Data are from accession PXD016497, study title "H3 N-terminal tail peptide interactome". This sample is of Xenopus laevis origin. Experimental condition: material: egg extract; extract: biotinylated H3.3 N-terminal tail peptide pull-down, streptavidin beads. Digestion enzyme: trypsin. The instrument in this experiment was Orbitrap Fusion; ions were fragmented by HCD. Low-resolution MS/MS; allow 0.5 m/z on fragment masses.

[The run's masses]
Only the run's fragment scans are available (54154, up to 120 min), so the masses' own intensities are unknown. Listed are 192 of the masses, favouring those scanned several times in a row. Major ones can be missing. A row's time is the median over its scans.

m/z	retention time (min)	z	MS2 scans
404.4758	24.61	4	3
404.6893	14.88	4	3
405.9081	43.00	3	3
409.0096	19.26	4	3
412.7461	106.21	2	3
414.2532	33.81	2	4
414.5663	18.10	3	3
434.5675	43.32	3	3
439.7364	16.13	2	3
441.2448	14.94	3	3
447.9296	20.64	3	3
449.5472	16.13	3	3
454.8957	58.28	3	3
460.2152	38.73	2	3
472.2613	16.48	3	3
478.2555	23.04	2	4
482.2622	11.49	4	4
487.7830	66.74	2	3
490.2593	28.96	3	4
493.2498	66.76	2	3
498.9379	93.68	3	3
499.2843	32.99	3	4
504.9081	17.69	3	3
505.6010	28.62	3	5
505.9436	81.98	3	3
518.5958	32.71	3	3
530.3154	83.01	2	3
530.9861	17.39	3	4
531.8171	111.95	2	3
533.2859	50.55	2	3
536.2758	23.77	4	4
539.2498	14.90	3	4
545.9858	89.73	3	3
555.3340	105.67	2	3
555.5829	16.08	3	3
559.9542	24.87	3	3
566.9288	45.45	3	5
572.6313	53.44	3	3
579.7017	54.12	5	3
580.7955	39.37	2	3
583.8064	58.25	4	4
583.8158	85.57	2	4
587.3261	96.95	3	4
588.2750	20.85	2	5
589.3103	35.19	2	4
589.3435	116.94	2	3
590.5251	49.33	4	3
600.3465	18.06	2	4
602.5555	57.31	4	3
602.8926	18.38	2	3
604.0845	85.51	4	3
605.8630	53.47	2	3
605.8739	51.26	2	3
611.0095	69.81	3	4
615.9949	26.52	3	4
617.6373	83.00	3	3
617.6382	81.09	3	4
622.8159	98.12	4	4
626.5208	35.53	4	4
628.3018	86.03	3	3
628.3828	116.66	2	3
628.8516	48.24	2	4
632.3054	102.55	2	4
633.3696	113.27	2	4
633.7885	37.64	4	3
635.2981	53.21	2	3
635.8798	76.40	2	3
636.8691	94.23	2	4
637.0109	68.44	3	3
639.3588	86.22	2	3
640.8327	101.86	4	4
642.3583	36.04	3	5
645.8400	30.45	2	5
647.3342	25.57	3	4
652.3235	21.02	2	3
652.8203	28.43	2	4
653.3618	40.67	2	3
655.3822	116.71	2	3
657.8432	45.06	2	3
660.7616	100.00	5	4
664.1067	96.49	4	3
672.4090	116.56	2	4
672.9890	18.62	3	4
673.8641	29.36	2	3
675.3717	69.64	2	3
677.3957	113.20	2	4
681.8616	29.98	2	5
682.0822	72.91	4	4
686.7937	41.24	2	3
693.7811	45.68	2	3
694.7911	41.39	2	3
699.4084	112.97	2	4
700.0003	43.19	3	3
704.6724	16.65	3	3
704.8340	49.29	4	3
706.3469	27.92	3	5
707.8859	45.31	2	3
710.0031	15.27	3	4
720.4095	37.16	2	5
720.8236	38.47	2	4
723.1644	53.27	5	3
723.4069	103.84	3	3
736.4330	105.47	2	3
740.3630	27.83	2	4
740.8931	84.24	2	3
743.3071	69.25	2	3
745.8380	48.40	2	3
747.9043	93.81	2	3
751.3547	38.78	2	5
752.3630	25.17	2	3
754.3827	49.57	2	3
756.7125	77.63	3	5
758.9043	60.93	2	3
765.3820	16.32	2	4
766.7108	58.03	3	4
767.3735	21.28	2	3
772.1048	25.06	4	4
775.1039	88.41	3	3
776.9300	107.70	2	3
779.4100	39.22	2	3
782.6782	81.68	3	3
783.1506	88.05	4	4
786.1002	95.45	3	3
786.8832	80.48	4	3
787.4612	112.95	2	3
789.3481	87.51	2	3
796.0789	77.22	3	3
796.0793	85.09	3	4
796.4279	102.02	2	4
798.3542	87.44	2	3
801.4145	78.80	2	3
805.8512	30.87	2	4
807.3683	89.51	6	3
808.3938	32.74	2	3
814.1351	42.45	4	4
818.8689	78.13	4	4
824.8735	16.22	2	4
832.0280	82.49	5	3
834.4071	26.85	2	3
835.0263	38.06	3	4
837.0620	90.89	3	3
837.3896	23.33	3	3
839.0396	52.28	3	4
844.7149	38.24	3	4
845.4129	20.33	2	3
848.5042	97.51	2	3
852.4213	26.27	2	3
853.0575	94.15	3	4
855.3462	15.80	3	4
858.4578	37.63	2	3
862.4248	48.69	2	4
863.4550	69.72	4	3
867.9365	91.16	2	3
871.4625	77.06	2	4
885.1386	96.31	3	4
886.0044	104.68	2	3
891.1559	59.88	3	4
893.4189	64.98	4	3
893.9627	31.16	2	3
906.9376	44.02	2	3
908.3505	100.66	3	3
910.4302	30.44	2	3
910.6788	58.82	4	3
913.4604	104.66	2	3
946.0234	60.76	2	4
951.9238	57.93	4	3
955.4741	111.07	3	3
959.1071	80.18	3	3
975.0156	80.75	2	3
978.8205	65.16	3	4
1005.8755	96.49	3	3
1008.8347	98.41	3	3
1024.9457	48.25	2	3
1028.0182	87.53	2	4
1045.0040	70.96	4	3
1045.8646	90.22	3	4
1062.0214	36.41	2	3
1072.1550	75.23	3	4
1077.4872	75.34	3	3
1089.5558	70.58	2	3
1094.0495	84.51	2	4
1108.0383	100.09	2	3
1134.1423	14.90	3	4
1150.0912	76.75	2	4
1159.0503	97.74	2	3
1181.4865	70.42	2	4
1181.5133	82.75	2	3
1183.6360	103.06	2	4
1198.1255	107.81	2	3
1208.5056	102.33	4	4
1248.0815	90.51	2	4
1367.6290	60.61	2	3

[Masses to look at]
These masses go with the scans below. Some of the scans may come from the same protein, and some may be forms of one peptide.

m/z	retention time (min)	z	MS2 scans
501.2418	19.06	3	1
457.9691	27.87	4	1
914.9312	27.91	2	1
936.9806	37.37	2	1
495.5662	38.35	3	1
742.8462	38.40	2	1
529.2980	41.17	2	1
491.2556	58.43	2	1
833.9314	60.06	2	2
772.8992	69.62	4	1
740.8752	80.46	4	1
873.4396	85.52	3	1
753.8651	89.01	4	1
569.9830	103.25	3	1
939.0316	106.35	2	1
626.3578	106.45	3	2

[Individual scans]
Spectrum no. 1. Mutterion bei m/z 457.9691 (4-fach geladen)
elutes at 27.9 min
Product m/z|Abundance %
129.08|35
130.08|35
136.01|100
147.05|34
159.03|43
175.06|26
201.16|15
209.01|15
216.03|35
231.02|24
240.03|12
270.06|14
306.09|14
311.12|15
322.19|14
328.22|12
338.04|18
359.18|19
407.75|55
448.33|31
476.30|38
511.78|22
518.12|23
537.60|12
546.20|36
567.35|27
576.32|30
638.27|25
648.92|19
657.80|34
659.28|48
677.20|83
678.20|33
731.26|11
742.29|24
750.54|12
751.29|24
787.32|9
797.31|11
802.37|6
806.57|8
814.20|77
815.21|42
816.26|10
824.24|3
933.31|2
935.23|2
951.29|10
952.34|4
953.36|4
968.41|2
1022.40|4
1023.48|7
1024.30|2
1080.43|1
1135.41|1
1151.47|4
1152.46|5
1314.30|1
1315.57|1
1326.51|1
Annotated peaks:
136.01	Y immonium
159.03	W immonium
175.06	y1
201.16	b2
306.09	y2
311.12	b3-H2O or y5++
407.75	y7++
476.30	y8++
511.78	y9++
576.32	y10++
648.92	b11++ or y11-H2O++
657.80	y11++
677.20	y6
742.29	y12-NH3++ or y12-H2O++
751.29	y12++
797.31	y7-NH3
814.20	y7
815.21	y7 iso1
933.31	y8-H2O
951.29	y8
952.34	y8 iso1
1022.40	y9
1151.47	y10
1152.46	b9
Likeliest peptide: LSQWYEAHHGSLNMR [probable, 90%] or LSQWYEAHHAGLNM[Oxidation]R [outside chance, 5%]
More than one sequence is compatible with the scan.
From: Glucose-6-phosphate isomerase (gpi.L, A0A1L8GL32)

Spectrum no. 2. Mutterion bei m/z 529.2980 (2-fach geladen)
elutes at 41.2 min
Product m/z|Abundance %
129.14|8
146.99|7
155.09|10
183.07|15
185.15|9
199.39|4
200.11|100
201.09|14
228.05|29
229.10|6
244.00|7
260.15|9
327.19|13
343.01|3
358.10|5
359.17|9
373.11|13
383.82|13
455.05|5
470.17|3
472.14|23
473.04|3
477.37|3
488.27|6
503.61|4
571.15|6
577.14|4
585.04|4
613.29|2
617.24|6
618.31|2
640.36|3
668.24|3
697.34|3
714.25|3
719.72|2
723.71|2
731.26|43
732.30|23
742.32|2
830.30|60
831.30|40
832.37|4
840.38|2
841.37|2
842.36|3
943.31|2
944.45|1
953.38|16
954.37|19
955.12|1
Annotated peaks:
146.99	y1
200.11	a2
228.05	b2
260.15	y2
327.19	b3
359.17	y3
470.17	y4-H2O
472.14	y8++
488.27	y4
617.24	y5
618.31	y5 iso1
714.25	y6-NH3
731.26	y6
732.30	y6 iso1
830.30	y7
831.30	y7 iso1
Likeliest peptide: NLVNEEVLK [secure, 99%]
From: Glucose-6-phosphate isomerase (gpi.L, A0A1L8GL32)

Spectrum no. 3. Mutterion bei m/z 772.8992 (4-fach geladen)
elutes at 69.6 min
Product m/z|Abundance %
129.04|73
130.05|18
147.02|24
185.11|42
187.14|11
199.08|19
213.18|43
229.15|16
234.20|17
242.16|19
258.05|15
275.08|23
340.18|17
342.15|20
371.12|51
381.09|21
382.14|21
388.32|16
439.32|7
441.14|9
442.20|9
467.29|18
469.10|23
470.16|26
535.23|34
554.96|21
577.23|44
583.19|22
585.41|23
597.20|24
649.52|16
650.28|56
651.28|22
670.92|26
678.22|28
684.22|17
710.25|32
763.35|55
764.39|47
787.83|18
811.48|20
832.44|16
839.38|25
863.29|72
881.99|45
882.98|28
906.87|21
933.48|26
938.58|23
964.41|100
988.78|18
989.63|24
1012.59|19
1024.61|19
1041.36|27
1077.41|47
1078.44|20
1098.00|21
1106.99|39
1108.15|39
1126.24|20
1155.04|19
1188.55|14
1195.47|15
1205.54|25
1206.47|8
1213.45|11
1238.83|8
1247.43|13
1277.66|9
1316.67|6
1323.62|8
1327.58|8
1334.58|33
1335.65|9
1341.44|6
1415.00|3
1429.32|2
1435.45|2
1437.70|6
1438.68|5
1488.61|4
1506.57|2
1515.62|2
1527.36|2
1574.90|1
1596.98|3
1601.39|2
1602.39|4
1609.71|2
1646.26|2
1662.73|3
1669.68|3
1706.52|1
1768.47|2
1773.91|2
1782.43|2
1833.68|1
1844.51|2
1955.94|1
Annotated peaks:
129.04	y1-H2O
147.02	y1
242.16	b2
258.05	y2-NH3
275.08	y2
371.12	b3
382.14	y6++
388.32	y3
467.29	y8++
535.23	y4
597.20	b5
650.28	y5
651.28	y5 iso1
710.25	b6
763.35	y6
787.83	y14++
839.38	b7
881.99	y16++
906.87	y25+++
933.48	y8
938.58	y17++
988.78	y18++
1012.59	b19-H2O++
1024.61	y19++
1041.36	b9
1098.00	b21-H2O++
1106.99	b21++
1155.04	b22-NH3++ or b22-H2O++
1195.47	b11-H2O
1213.45	b11
1277.66	b24++
1415.00	y26-H2O++
1437.70	y13
1438.68	y13 iso1
Likeliest peptide: KIEPELESDATITSHDSSTNGLIDFIKK [secure, 99%]
From: Glucose-6-phosphate isomerase (gpi.L, A0A1L8GL32)

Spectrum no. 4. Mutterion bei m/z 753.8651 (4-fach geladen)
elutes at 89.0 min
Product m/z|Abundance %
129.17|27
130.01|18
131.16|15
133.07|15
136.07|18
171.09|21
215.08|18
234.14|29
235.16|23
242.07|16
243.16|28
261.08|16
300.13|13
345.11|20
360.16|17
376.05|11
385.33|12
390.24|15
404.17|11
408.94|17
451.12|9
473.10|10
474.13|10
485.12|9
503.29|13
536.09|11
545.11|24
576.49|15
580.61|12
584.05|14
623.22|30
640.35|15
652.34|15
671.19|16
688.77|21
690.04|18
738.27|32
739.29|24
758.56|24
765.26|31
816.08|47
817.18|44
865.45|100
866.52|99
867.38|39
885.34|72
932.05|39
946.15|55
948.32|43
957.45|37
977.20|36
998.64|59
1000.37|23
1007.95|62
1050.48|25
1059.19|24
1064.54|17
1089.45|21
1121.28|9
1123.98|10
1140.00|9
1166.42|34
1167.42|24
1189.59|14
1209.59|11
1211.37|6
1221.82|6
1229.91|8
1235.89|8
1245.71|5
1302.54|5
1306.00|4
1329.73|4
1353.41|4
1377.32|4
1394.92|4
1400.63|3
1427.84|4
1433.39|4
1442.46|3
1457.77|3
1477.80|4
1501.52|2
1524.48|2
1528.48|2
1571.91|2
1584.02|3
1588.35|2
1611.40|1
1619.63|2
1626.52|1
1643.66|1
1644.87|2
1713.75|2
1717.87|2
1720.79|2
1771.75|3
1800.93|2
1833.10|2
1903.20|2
Annotated peaks:
234.14	y2
345.11	y3-H2O
408.94	b7++
474.13	b8++
580.61	b10++
623.22	y5
738.27	y6
865.45	b16++
885.34	y7
946.15	b8
948.32	b18-H2O++
957.45	b18++
977.20	y18++
998.64	y8
1007.95	b19++
1059.19	b9
1064.54	b20++
1089.45	y20-H2O++
1433.39	b26++
Likeliest peptide: TRAEEDDELTSARPSAPSTLFDFLESK [secure, 99%]
From: Survival of motor neuron-related-splicing factor 30 (XELAEV_18015741mg, A0A974DJS1)

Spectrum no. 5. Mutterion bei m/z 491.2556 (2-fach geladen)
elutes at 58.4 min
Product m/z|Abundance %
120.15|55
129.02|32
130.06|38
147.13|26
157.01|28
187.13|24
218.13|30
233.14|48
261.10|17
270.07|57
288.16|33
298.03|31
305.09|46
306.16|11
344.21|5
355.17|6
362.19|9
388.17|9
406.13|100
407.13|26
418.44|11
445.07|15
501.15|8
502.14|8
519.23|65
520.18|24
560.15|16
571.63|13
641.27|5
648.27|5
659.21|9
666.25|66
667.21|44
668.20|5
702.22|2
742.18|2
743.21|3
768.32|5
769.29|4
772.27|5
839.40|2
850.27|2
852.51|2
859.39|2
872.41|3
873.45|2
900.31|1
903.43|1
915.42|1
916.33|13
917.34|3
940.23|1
Annotated peaks:
120.15	F immonium
129.02	y1-H2O
130.06	y1-NH3
147.13	y1
218.13	y2
288.16	a2
298.03	b2-H2O
305.09	y3
388.17	y4-H2O
406.13	y4
407.13	y4 iso1
445.07	b3-H2O
501.15	y5-H2O
519.23	y5
520.18	y5 iso1
648.27	y6-H2O
659.21	b5-H2O
666.25	y6
Likeliest peptide: EWFLTSAK [secure, 99%]
From: Glucose-6-phosphate isomerase (gpi.L, A0A1L8GL32)

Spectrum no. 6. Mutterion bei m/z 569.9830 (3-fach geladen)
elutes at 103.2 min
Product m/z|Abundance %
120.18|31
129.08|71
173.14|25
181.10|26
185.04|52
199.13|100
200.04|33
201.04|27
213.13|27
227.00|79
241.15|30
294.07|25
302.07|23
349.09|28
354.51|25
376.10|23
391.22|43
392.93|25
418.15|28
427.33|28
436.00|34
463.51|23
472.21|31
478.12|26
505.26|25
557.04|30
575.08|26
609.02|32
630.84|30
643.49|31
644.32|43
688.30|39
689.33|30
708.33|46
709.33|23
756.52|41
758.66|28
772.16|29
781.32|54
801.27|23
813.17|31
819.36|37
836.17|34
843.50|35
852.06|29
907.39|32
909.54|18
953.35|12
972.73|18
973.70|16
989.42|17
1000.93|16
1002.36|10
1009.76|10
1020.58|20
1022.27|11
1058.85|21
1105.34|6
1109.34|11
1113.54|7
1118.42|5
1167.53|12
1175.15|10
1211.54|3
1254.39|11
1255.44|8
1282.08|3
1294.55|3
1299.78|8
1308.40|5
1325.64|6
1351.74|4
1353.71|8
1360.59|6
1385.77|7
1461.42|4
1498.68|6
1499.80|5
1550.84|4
Annotated peaks:
120.18	F immonium
129.08	y1-H2O
199.13	a2
227.00	b2
294.07	y2
354.51	y6++
427.33	b4
478.12	y4
688.30	b6
708.33	y6
709.33	y6 iso1
781.32	b14++
801.27	b7
836.17	y7
907.39	y8
1020.58	y9
1167.53	y10
Likeliest peptide: ILLSNFLAQTEALM[Oxidation]K [secure, 99%]
From: Glucose-6-phosphate isomerase (gpi.L, A0A1L8GL32)

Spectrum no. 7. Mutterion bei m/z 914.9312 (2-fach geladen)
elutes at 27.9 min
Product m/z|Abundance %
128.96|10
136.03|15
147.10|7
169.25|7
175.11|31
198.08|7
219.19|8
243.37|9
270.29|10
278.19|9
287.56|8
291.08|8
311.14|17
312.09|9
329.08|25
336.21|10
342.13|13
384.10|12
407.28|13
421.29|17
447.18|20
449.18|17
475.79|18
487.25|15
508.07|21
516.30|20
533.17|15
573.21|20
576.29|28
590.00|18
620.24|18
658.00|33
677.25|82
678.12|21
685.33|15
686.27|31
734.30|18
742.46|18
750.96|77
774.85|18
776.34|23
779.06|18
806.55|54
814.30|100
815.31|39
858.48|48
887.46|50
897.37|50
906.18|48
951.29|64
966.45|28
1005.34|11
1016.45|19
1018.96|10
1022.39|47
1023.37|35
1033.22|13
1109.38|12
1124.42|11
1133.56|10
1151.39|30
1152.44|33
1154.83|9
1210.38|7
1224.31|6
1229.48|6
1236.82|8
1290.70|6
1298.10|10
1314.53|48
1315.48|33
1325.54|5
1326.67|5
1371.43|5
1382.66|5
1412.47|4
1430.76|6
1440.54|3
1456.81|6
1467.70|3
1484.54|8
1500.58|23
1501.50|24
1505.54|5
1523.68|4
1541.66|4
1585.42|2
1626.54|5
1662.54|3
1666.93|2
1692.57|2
Same neutral mass as scan 1, at another charge and at about the same time. Shared peaks include that scan's y6, y7, y8, y9, y10, y10++, y11++ and y12++.
Annotated peaks:
136.03	Y immonium
175.11	y1
311.14	b3-H2O
329.08	b3
487.25	a4
533.17	y4
576.29	y10++
620.24	y5
658.00	y11++
677.25	y6
678.12	y6 iso1
750.96	y12++
814.30	y7
815.31	y7 iso1
858.48	y14++
906.18	precursor-H2O++
951.29	y8
1005.34	y9-NH3
1022.39	y9
1023.37	y9 iso1
1124.42	a9
1151.39	y10
1152.44	b9
1314.53	y11
1315.48	y11 iso1
1500.58	y12
1501.50	y12 iso1
1505.54	b13-H2O
1523.68	b13
Likeliest peptide: LSQWYEAHHGSLNMR [secure, 98%]
From: Glucose-6-phosphate isomerase (gpi.L, A0A1L8GL32)

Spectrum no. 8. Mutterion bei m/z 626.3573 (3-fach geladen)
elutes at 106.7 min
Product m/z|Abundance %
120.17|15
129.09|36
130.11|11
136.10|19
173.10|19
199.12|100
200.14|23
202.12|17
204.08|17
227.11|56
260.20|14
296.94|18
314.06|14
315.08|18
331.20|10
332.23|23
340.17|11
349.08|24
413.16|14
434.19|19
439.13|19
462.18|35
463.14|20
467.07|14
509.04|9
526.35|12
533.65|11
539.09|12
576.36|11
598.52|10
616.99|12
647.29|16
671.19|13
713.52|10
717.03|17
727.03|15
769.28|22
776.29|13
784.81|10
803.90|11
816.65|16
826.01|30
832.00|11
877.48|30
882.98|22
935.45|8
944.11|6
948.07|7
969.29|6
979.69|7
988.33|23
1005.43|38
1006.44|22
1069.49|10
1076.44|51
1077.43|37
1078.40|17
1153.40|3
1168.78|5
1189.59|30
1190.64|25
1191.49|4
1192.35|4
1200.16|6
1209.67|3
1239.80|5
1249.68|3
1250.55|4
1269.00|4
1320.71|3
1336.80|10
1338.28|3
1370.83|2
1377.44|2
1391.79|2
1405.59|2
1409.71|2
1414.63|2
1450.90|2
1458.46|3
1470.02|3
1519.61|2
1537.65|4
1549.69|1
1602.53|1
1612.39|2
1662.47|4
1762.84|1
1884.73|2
Against scan 6, this peptide measures about 169.12 Da heavier. Recurring here: scan 6's b2. Moved by the same mass, divided by the ion's charge: that scan's y4 to 647.29 (y6 here), y6 to 877.48 (y8 here), y6++ to 439.13 (y8++ here), y7 to 1005.43 (y9 here), y8 to 1076.44 (y10 here).
Annotated peaks:
120.17	F immonium
129.09	y1-H2O
199.12	a2
204.08	y2
227.11	b2
314.06	y3-H2O
332.23	y3
340.17	b3
439.13	y8++
539.09	y10++
576.36	y5
647.29	y6
671.19	b6-NH3
717.03	y13-H2O++
769.28	y14++
776.29	y7
826.01	y15++
877.48	y8
882.98	y16++
1005.43	y9
1006.44	y9 iso1
1076.44	y10
1077.43	y10 iso1
1189.59	y11
1190.64	y11 iso1
1336.80	y12
1414.63	b13
1537.65	y14
Likeliest peptide: ILLSNFLAQTEALMKGK [secure, 99%]
From: Glucose-6-phosphate isomerase (gpi.L, A0A1L8GL32)

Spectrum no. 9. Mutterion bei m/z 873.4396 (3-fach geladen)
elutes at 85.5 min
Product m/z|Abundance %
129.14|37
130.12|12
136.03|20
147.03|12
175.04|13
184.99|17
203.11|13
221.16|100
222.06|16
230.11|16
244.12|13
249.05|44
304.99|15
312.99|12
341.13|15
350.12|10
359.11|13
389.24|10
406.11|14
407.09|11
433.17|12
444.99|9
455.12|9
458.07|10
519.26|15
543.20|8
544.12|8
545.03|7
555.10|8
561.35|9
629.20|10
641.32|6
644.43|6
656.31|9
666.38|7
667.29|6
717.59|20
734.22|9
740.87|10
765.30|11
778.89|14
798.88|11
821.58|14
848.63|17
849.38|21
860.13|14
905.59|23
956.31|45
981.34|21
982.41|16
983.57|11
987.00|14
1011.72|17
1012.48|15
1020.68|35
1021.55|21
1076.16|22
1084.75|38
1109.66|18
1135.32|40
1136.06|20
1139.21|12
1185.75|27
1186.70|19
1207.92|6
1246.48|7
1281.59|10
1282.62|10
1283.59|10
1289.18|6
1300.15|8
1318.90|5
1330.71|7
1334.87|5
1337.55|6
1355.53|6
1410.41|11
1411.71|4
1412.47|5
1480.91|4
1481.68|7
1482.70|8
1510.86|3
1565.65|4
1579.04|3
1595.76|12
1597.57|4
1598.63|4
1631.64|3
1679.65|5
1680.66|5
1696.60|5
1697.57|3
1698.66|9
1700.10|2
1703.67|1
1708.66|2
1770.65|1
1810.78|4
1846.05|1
Against scan 5, this peptide measures about 1636.80 Da heavier. Shared peaks include that scan's y1, y3, y4, y5 and y6.
Annotated peaks:
129.14	y1-H2O
147.03	y1
221.16	a2
249.05	b2
304.99	y3
350.12	b3
389.24	y4-NH3
406.11	y4
433.17	b4-H2O
519.26	y5
561.35	b5-H2O
641.32	y11++
666.38	y6
798.88	y14++
849.38	y15++
905.59	y16++
956.31	y17++
981.34	y8
982.41	y8 iso1
1020.68	y18++
1084.75	y19++
1109.66	y9
1135.32	y20++
1185.75	y21++
1281.59	y11
1282.62	y11 iso1
1337.55	b12
1481.68	y13
1595.76	y14
Likeliest peptide: TFTTQETITNAETAKEWFLTSAK [secure, 99%]
From: Glucose-6-phosphate isomerase (gpi.L, A0A1L8GL32)

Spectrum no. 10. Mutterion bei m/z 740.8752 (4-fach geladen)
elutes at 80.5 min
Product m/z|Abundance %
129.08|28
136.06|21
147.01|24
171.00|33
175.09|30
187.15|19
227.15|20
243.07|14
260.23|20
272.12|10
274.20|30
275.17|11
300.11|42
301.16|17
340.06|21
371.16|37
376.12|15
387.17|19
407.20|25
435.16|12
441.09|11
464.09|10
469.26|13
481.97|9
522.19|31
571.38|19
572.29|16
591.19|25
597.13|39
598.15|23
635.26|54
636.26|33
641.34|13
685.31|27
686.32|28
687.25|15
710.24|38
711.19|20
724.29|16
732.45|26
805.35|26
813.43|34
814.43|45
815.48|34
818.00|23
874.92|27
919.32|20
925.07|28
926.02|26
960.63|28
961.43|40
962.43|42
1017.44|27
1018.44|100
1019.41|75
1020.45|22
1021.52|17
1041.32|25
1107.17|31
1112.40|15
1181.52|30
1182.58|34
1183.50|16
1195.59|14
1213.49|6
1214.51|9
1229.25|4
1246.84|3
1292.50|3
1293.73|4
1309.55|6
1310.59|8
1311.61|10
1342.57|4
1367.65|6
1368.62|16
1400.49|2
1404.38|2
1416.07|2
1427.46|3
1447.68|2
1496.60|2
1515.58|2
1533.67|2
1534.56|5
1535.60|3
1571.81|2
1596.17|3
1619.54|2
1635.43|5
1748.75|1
Against scan 3, this peptide measures about 128.10 Da lighter. Shared peaks include that scan's b3, b5, b6, b9, b11, b21++ and y1. Shifted by that mass, divided by the ion's charge: that scan's y4 to 407.20 (y3 here), y5 to 522.19 (y4 here), y6 to 635.26 (y5 here), y8 to 805.35 (y7 here), y16++ to 818.00 (y15++ here).
Annotated peaks:
147.01	y1
243.07	y2-NH3
371.16	b3
407.20	y3
464.09	b8++
522.19	y4
597.13	b5
635.26	y5
710.24	b6
711.19	b6 iso1
724.29	y13++
805.35	y7
818.00	y15++
874.92	b16-H2O++ or y16++
919.32	y8
925.07	y17++
960.63	y18++
1018.44	y19++
1020.45	y9
1041.32	b9
1107.17	b21++
1112.40	b10
1182.58	y22++
1213.49	b11
1246.84	y23++
1292.50	y12-NH3
1427.46	b13
1496.60	b14-H2O
1533.67	y14
1748.75	b16-H2O
Likeliest peptide: KIEPELESDATITSHDSSTNGLIDFIK [secure, 99%]
From: Glucose-6-phosphate isomerase (gpi.L, A0A1L8GL32)

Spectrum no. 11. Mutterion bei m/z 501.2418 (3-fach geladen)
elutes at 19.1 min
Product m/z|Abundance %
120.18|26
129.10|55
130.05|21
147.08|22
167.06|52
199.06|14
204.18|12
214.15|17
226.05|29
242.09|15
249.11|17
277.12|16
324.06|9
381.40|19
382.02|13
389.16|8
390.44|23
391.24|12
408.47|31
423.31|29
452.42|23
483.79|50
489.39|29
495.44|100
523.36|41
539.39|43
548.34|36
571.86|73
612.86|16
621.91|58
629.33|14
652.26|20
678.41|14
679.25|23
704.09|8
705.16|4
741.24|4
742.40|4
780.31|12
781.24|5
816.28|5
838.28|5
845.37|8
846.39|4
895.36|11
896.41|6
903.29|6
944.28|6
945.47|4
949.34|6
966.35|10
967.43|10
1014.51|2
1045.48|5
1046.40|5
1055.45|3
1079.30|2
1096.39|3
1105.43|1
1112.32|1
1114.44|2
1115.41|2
Annotated peaks:
120.18	F immonium
129.10	y1-H2O
147.08	y1
204.18	b3++
242.09	b2-H2O
381.40	y3
389.16	b3-H2O
483.79	y8++
495.44	precursor-H2O+++
539.39	y9-H2O++
548.34	y9++
612.86	y10-H2O++
621.91	y10++
652.26	y5
678.41	b11++ or y11-H2O++
780.31	y6
781.24	y6 iso1
895.36	y7
896.41	y7 iso1
966.35	y8
Likeliest peptide: QMFEADKDRFSK [secure, 99%]
From: Glucose-6-phosphate isomerase (gpi.L, A0A1L8GL32)

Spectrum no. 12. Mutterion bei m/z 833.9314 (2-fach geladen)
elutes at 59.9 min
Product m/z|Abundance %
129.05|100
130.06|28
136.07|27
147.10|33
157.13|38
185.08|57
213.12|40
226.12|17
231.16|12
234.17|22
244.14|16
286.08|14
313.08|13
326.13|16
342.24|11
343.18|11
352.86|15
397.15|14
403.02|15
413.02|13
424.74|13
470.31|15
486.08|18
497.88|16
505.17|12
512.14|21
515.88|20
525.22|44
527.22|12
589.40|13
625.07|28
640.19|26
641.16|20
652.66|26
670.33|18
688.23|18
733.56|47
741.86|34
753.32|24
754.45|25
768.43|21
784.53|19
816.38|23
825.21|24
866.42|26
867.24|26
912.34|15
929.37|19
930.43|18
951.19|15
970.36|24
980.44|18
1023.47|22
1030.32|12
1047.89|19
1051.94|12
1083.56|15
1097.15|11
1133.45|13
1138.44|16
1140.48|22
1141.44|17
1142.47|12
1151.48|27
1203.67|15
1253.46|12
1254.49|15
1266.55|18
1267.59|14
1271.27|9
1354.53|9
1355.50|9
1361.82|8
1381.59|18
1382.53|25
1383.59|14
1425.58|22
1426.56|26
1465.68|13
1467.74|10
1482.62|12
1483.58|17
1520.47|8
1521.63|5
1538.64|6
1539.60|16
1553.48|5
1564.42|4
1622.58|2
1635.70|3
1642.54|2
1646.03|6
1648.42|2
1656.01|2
Annotated peaks: -
Likeliest peptide: unassigned

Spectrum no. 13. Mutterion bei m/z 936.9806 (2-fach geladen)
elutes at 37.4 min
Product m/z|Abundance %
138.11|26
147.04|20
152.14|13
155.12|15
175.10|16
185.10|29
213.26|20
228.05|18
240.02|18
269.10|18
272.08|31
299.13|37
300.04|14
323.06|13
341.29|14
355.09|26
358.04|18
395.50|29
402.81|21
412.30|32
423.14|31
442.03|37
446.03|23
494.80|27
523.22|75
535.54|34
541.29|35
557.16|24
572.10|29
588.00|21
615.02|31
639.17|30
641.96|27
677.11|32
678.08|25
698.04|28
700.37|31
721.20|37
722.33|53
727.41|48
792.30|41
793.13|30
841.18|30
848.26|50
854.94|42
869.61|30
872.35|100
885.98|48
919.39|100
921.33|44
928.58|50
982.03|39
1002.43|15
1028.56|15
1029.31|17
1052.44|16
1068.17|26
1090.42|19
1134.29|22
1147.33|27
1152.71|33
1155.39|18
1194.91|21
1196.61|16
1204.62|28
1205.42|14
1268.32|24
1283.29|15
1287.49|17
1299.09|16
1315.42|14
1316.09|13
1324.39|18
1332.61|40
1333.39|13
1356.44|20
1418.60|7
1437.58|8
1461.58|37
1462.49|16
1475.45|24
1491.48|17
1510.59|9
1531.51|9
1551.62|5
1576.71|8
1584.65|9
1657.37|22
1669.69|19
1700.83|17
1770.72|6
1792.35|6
Annotated peaks:
175.10	y1
185.10	b2
272.08	y2
299.13	b3
412.30	b4
523.22	b5-H2O
541.29	b5
677.11	y5
792.30	y6
1090.42	y9
1196.61	b11
1204.62	y10
1205.42	y10 iso1
1332.61	y11
1461.58	y12
1462.49	y12 iso1
1584.65	b14-NH3
Likeliest peptide: ALNLEQNGIKDYNQPR [secure, 99%]
From: Survival of motor neuron-related-splicing factor 30 (XELAEV_18015741mg, A0A974DJS1)

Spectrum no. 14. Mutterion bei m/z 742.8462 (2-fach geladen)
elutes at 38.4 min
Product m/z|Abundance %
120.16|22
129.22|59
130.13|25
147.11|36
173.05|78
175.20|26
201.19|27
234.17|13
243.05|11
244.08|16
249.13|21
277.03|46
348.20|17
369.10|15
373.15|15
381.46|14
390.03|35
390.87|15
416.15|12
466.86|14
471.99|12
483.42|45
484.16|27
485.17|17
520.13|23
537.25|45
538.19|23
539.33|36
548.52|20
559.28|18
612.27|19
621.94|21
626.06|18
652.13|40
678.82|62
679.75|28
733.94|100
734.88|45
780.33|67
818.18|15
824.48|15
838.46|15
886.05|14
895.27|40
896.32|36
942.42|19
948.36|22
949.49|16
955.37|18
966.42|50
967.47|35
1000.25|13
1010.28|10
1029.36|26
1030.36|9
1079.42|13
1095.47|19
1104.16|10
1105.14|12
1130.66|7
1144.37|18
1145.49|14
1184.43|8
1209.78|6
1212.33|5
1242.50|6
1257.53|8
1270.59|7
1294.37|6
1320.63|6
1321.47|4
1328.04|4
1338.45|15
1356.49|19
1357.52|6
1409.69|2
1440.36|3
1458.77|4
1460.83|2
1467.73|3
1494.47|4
Against scan 11, this peptide measures about 17.03 Da lighter. Recurring here: that scan's y1, y5, y6, y7, y8, y8++ and y10++.
Annotated peaks:
147.11	y1
234.17	y2
243.05	b2
373.15	b3-NH3
390.03	b3
484.16	y8++
520.13	y4-NH3
537.25	y4
539.33	y9-H2O++
621.94	y10++
652.13	y5
733.94	precursor-H2O++
780.33	y6
895.27	y7
948.36	b8 or y8-H2O
966.42	y8
967.47	y8 iso1
1095.47	y9
1242.50	y10
1320.63	b11-H2O
1338.45	b11
1356.49	y11-NH3
1357.52	y11-NH3 iso1
Likeliest peptide: [Gln->pyro-Glu]-QMFEADKDRFSK [secure, 99%]
From: Glucose-6-phosphate isomerase (gpi.L, A0A1L8GL32)

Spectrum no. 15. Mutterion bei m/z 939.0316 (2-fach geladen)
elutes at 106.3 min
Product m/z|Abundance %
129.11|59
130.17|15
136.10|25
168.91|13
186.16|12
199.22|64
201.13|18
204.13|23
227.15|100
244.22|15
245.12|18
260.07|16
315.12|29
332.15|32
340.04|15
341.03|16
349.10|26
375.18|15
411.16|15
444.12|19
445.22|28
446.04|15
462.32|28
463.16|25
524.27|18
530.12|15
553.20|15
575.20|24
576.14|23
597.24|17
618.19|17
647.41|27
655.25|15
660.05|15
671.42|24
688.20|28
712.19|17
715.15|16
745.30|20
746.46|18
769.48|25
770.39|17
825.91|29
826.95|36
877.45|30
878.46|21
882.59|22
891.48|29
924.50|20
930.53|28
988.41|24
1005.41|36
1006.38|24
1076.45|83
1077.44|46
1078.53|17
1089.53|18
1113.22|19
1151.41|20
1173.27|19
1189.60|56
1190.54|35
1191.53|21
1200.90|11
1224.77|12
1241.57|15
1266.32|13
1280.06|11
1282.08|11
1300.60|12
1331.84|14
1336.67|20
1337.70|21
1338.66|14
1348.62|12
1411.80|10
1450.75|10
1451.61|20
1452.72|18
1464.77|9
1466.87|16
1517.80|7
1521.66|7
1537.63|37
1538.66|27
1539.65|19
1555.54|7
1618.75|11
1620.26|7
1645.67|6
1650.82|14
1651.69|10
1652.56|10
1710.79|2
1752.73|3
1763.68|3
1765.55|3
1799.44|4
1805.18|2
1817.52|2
The same neutral mass as scan 8, at another charge and at about the same time. Shared peaks include that scan's y9, y10, y11, y12, y14, y14++, y15++ and y16++.
Annotated peaks:
129.11	y1-H2O
199.22	a2
204.13	y2
227.15	b2
315.12	y3-NH3
332.15	y3
340.04	b3
445.22	y4-H2O
463.16	y4
524.27	b5-NH3
647.41	y6
688.20	b6
769.48	y14++
825.91	y15++
877.45	y8
878.46	y8 iso1
882.59	y16++
988.41	y9-NH3
1005.41	y9
1006.38	y9 iso1
1076.45	y10
1077.44	y10 iso1
1189.60	y11
1190.54	y11 iso1
1336.67	y12
1337.70	y12 iso1
1450.75	y13
1517.80	a14
1537.63	y14
1538.66	y14 iso1
1650.82	y15
1651.69	y15 iso1
Likeliest peptide: ILLSNFLAQTEALMKGK [secure, 99%]
From: Glucose-6-phosphate isomerase (gpi.L, A0A1L8GL32)

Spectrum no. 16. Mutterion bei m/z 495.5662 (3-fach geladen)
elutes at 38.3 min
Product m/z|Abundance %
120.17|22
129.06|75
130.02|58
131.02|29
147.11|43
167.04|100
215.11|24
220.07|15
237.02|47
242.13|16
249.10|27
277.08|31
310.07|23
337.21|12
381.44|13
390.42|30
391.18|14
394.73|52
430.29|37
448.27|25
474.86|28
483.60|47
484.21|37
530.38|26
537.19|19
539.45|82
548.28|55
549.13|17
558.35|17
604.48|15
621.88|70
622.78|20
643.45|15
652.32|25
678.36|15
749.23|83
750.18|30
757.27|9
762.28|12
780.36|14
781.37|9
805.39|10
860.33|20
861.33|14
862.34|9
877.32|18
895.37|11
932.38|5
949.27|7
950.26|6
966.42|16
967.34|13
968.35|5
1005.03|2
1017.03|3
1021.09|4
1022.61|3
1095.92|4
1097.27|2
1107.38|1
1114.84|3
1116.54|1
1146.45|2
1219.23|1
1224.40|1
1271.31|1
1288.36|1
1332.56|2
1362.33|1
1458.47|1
Same neutral mass as scan 14, in a different charge state and at about the same time. The peaks in common include that scan's y1, y4, y5, y6, y7, y8 and y10++.
Annotated peaks:
120.17	F immonium
129.06	y1-H2O
147.11	y1
215.11	a2
381.44	y3
390.42	y6++ or b3
448.27	y7++
474.86	b8++ or y8-H2O++
483.60	y8++
537.19	y4
539.45	y9-H2O++
548.28	y9++
621.88	y10++
652.32	y5
678.36	y11-H2O++
780.36	y6
781.37	y6 iso1
895.37	y7
966.42	y8
Likeliest peptide: [Gln->pyro-Glu]-QMFEADKDRFSK [secure, 99%]
From: Glucose-6-phosphate isomerase (gpi.L, A0A1L8GL32)

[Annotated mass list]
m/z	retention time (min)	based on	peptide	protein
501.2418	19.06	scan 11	QMFEADKDRFSK	gpi.L
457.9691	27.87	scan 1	LSQWYEAHHGSLNMR	gpi.L
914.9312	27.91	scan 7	LSQWYEAHHGSLNMR	gpi.L
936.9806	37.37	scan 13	ALNLEQNGIKDYNQPR	Survival of motor neuron-related-splicing factor 30 (A0A974DJS1)
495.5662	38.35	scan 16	[Gln->pyro-Glu]-QMFEADKDRFSK	gpi.L
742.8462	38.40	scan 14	[Gln->pyro-Glu]-QMFEADKDRFSK	gpi.L
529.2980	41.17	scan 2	NLVNEEVLK	gpi.L
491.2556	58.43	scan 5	EWFLTSAK	gpi.L
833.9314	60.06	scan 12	unassigned	-
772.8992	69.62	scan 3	KIEPELESDATITSHDSSTNGLIDFIKK	gpi.L
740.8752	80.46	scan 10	KIEPELESDATITSHDSSTNGLIDFIK	gpi.L
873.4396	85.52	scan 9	TFTTQETITNAETAKEWFLTSAK	gpi.L
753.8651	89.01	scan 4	TRAEEDDELTSARPSAPSTLFDFLESK	Survival of motor neuron-related-splicing factor 30 (A0A974DJS1)
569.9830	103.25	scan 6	ILLSNFLAQTEALM[Oxidation]K	gpi.L
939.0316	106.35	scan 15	ILLSNFLAQTEALMKGK	gpi.L
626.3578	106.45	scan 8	ILLSNFLAQTEALMKGK	gpi.L

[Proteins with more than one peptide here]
- Scans 1, 2, 3, 5, 6, 7, 8, 9, 10, 11, 14, 15 and 16: 9 peptides of Glucose-6-phosphate isomerase (gpi.L, A0A1L8GL32). These scans cover residues 12-38, 57-65, 211-233, 423-439 and 523-550 of its 553 residues.
- Scans 4 and 13: 2 peptides of Survival of motor neuron-related-splicing factor 30 (XELAEV_18015741mg, A0A974DJS1). These scans cover residues 351-377 and 400-415 of its 742 residues.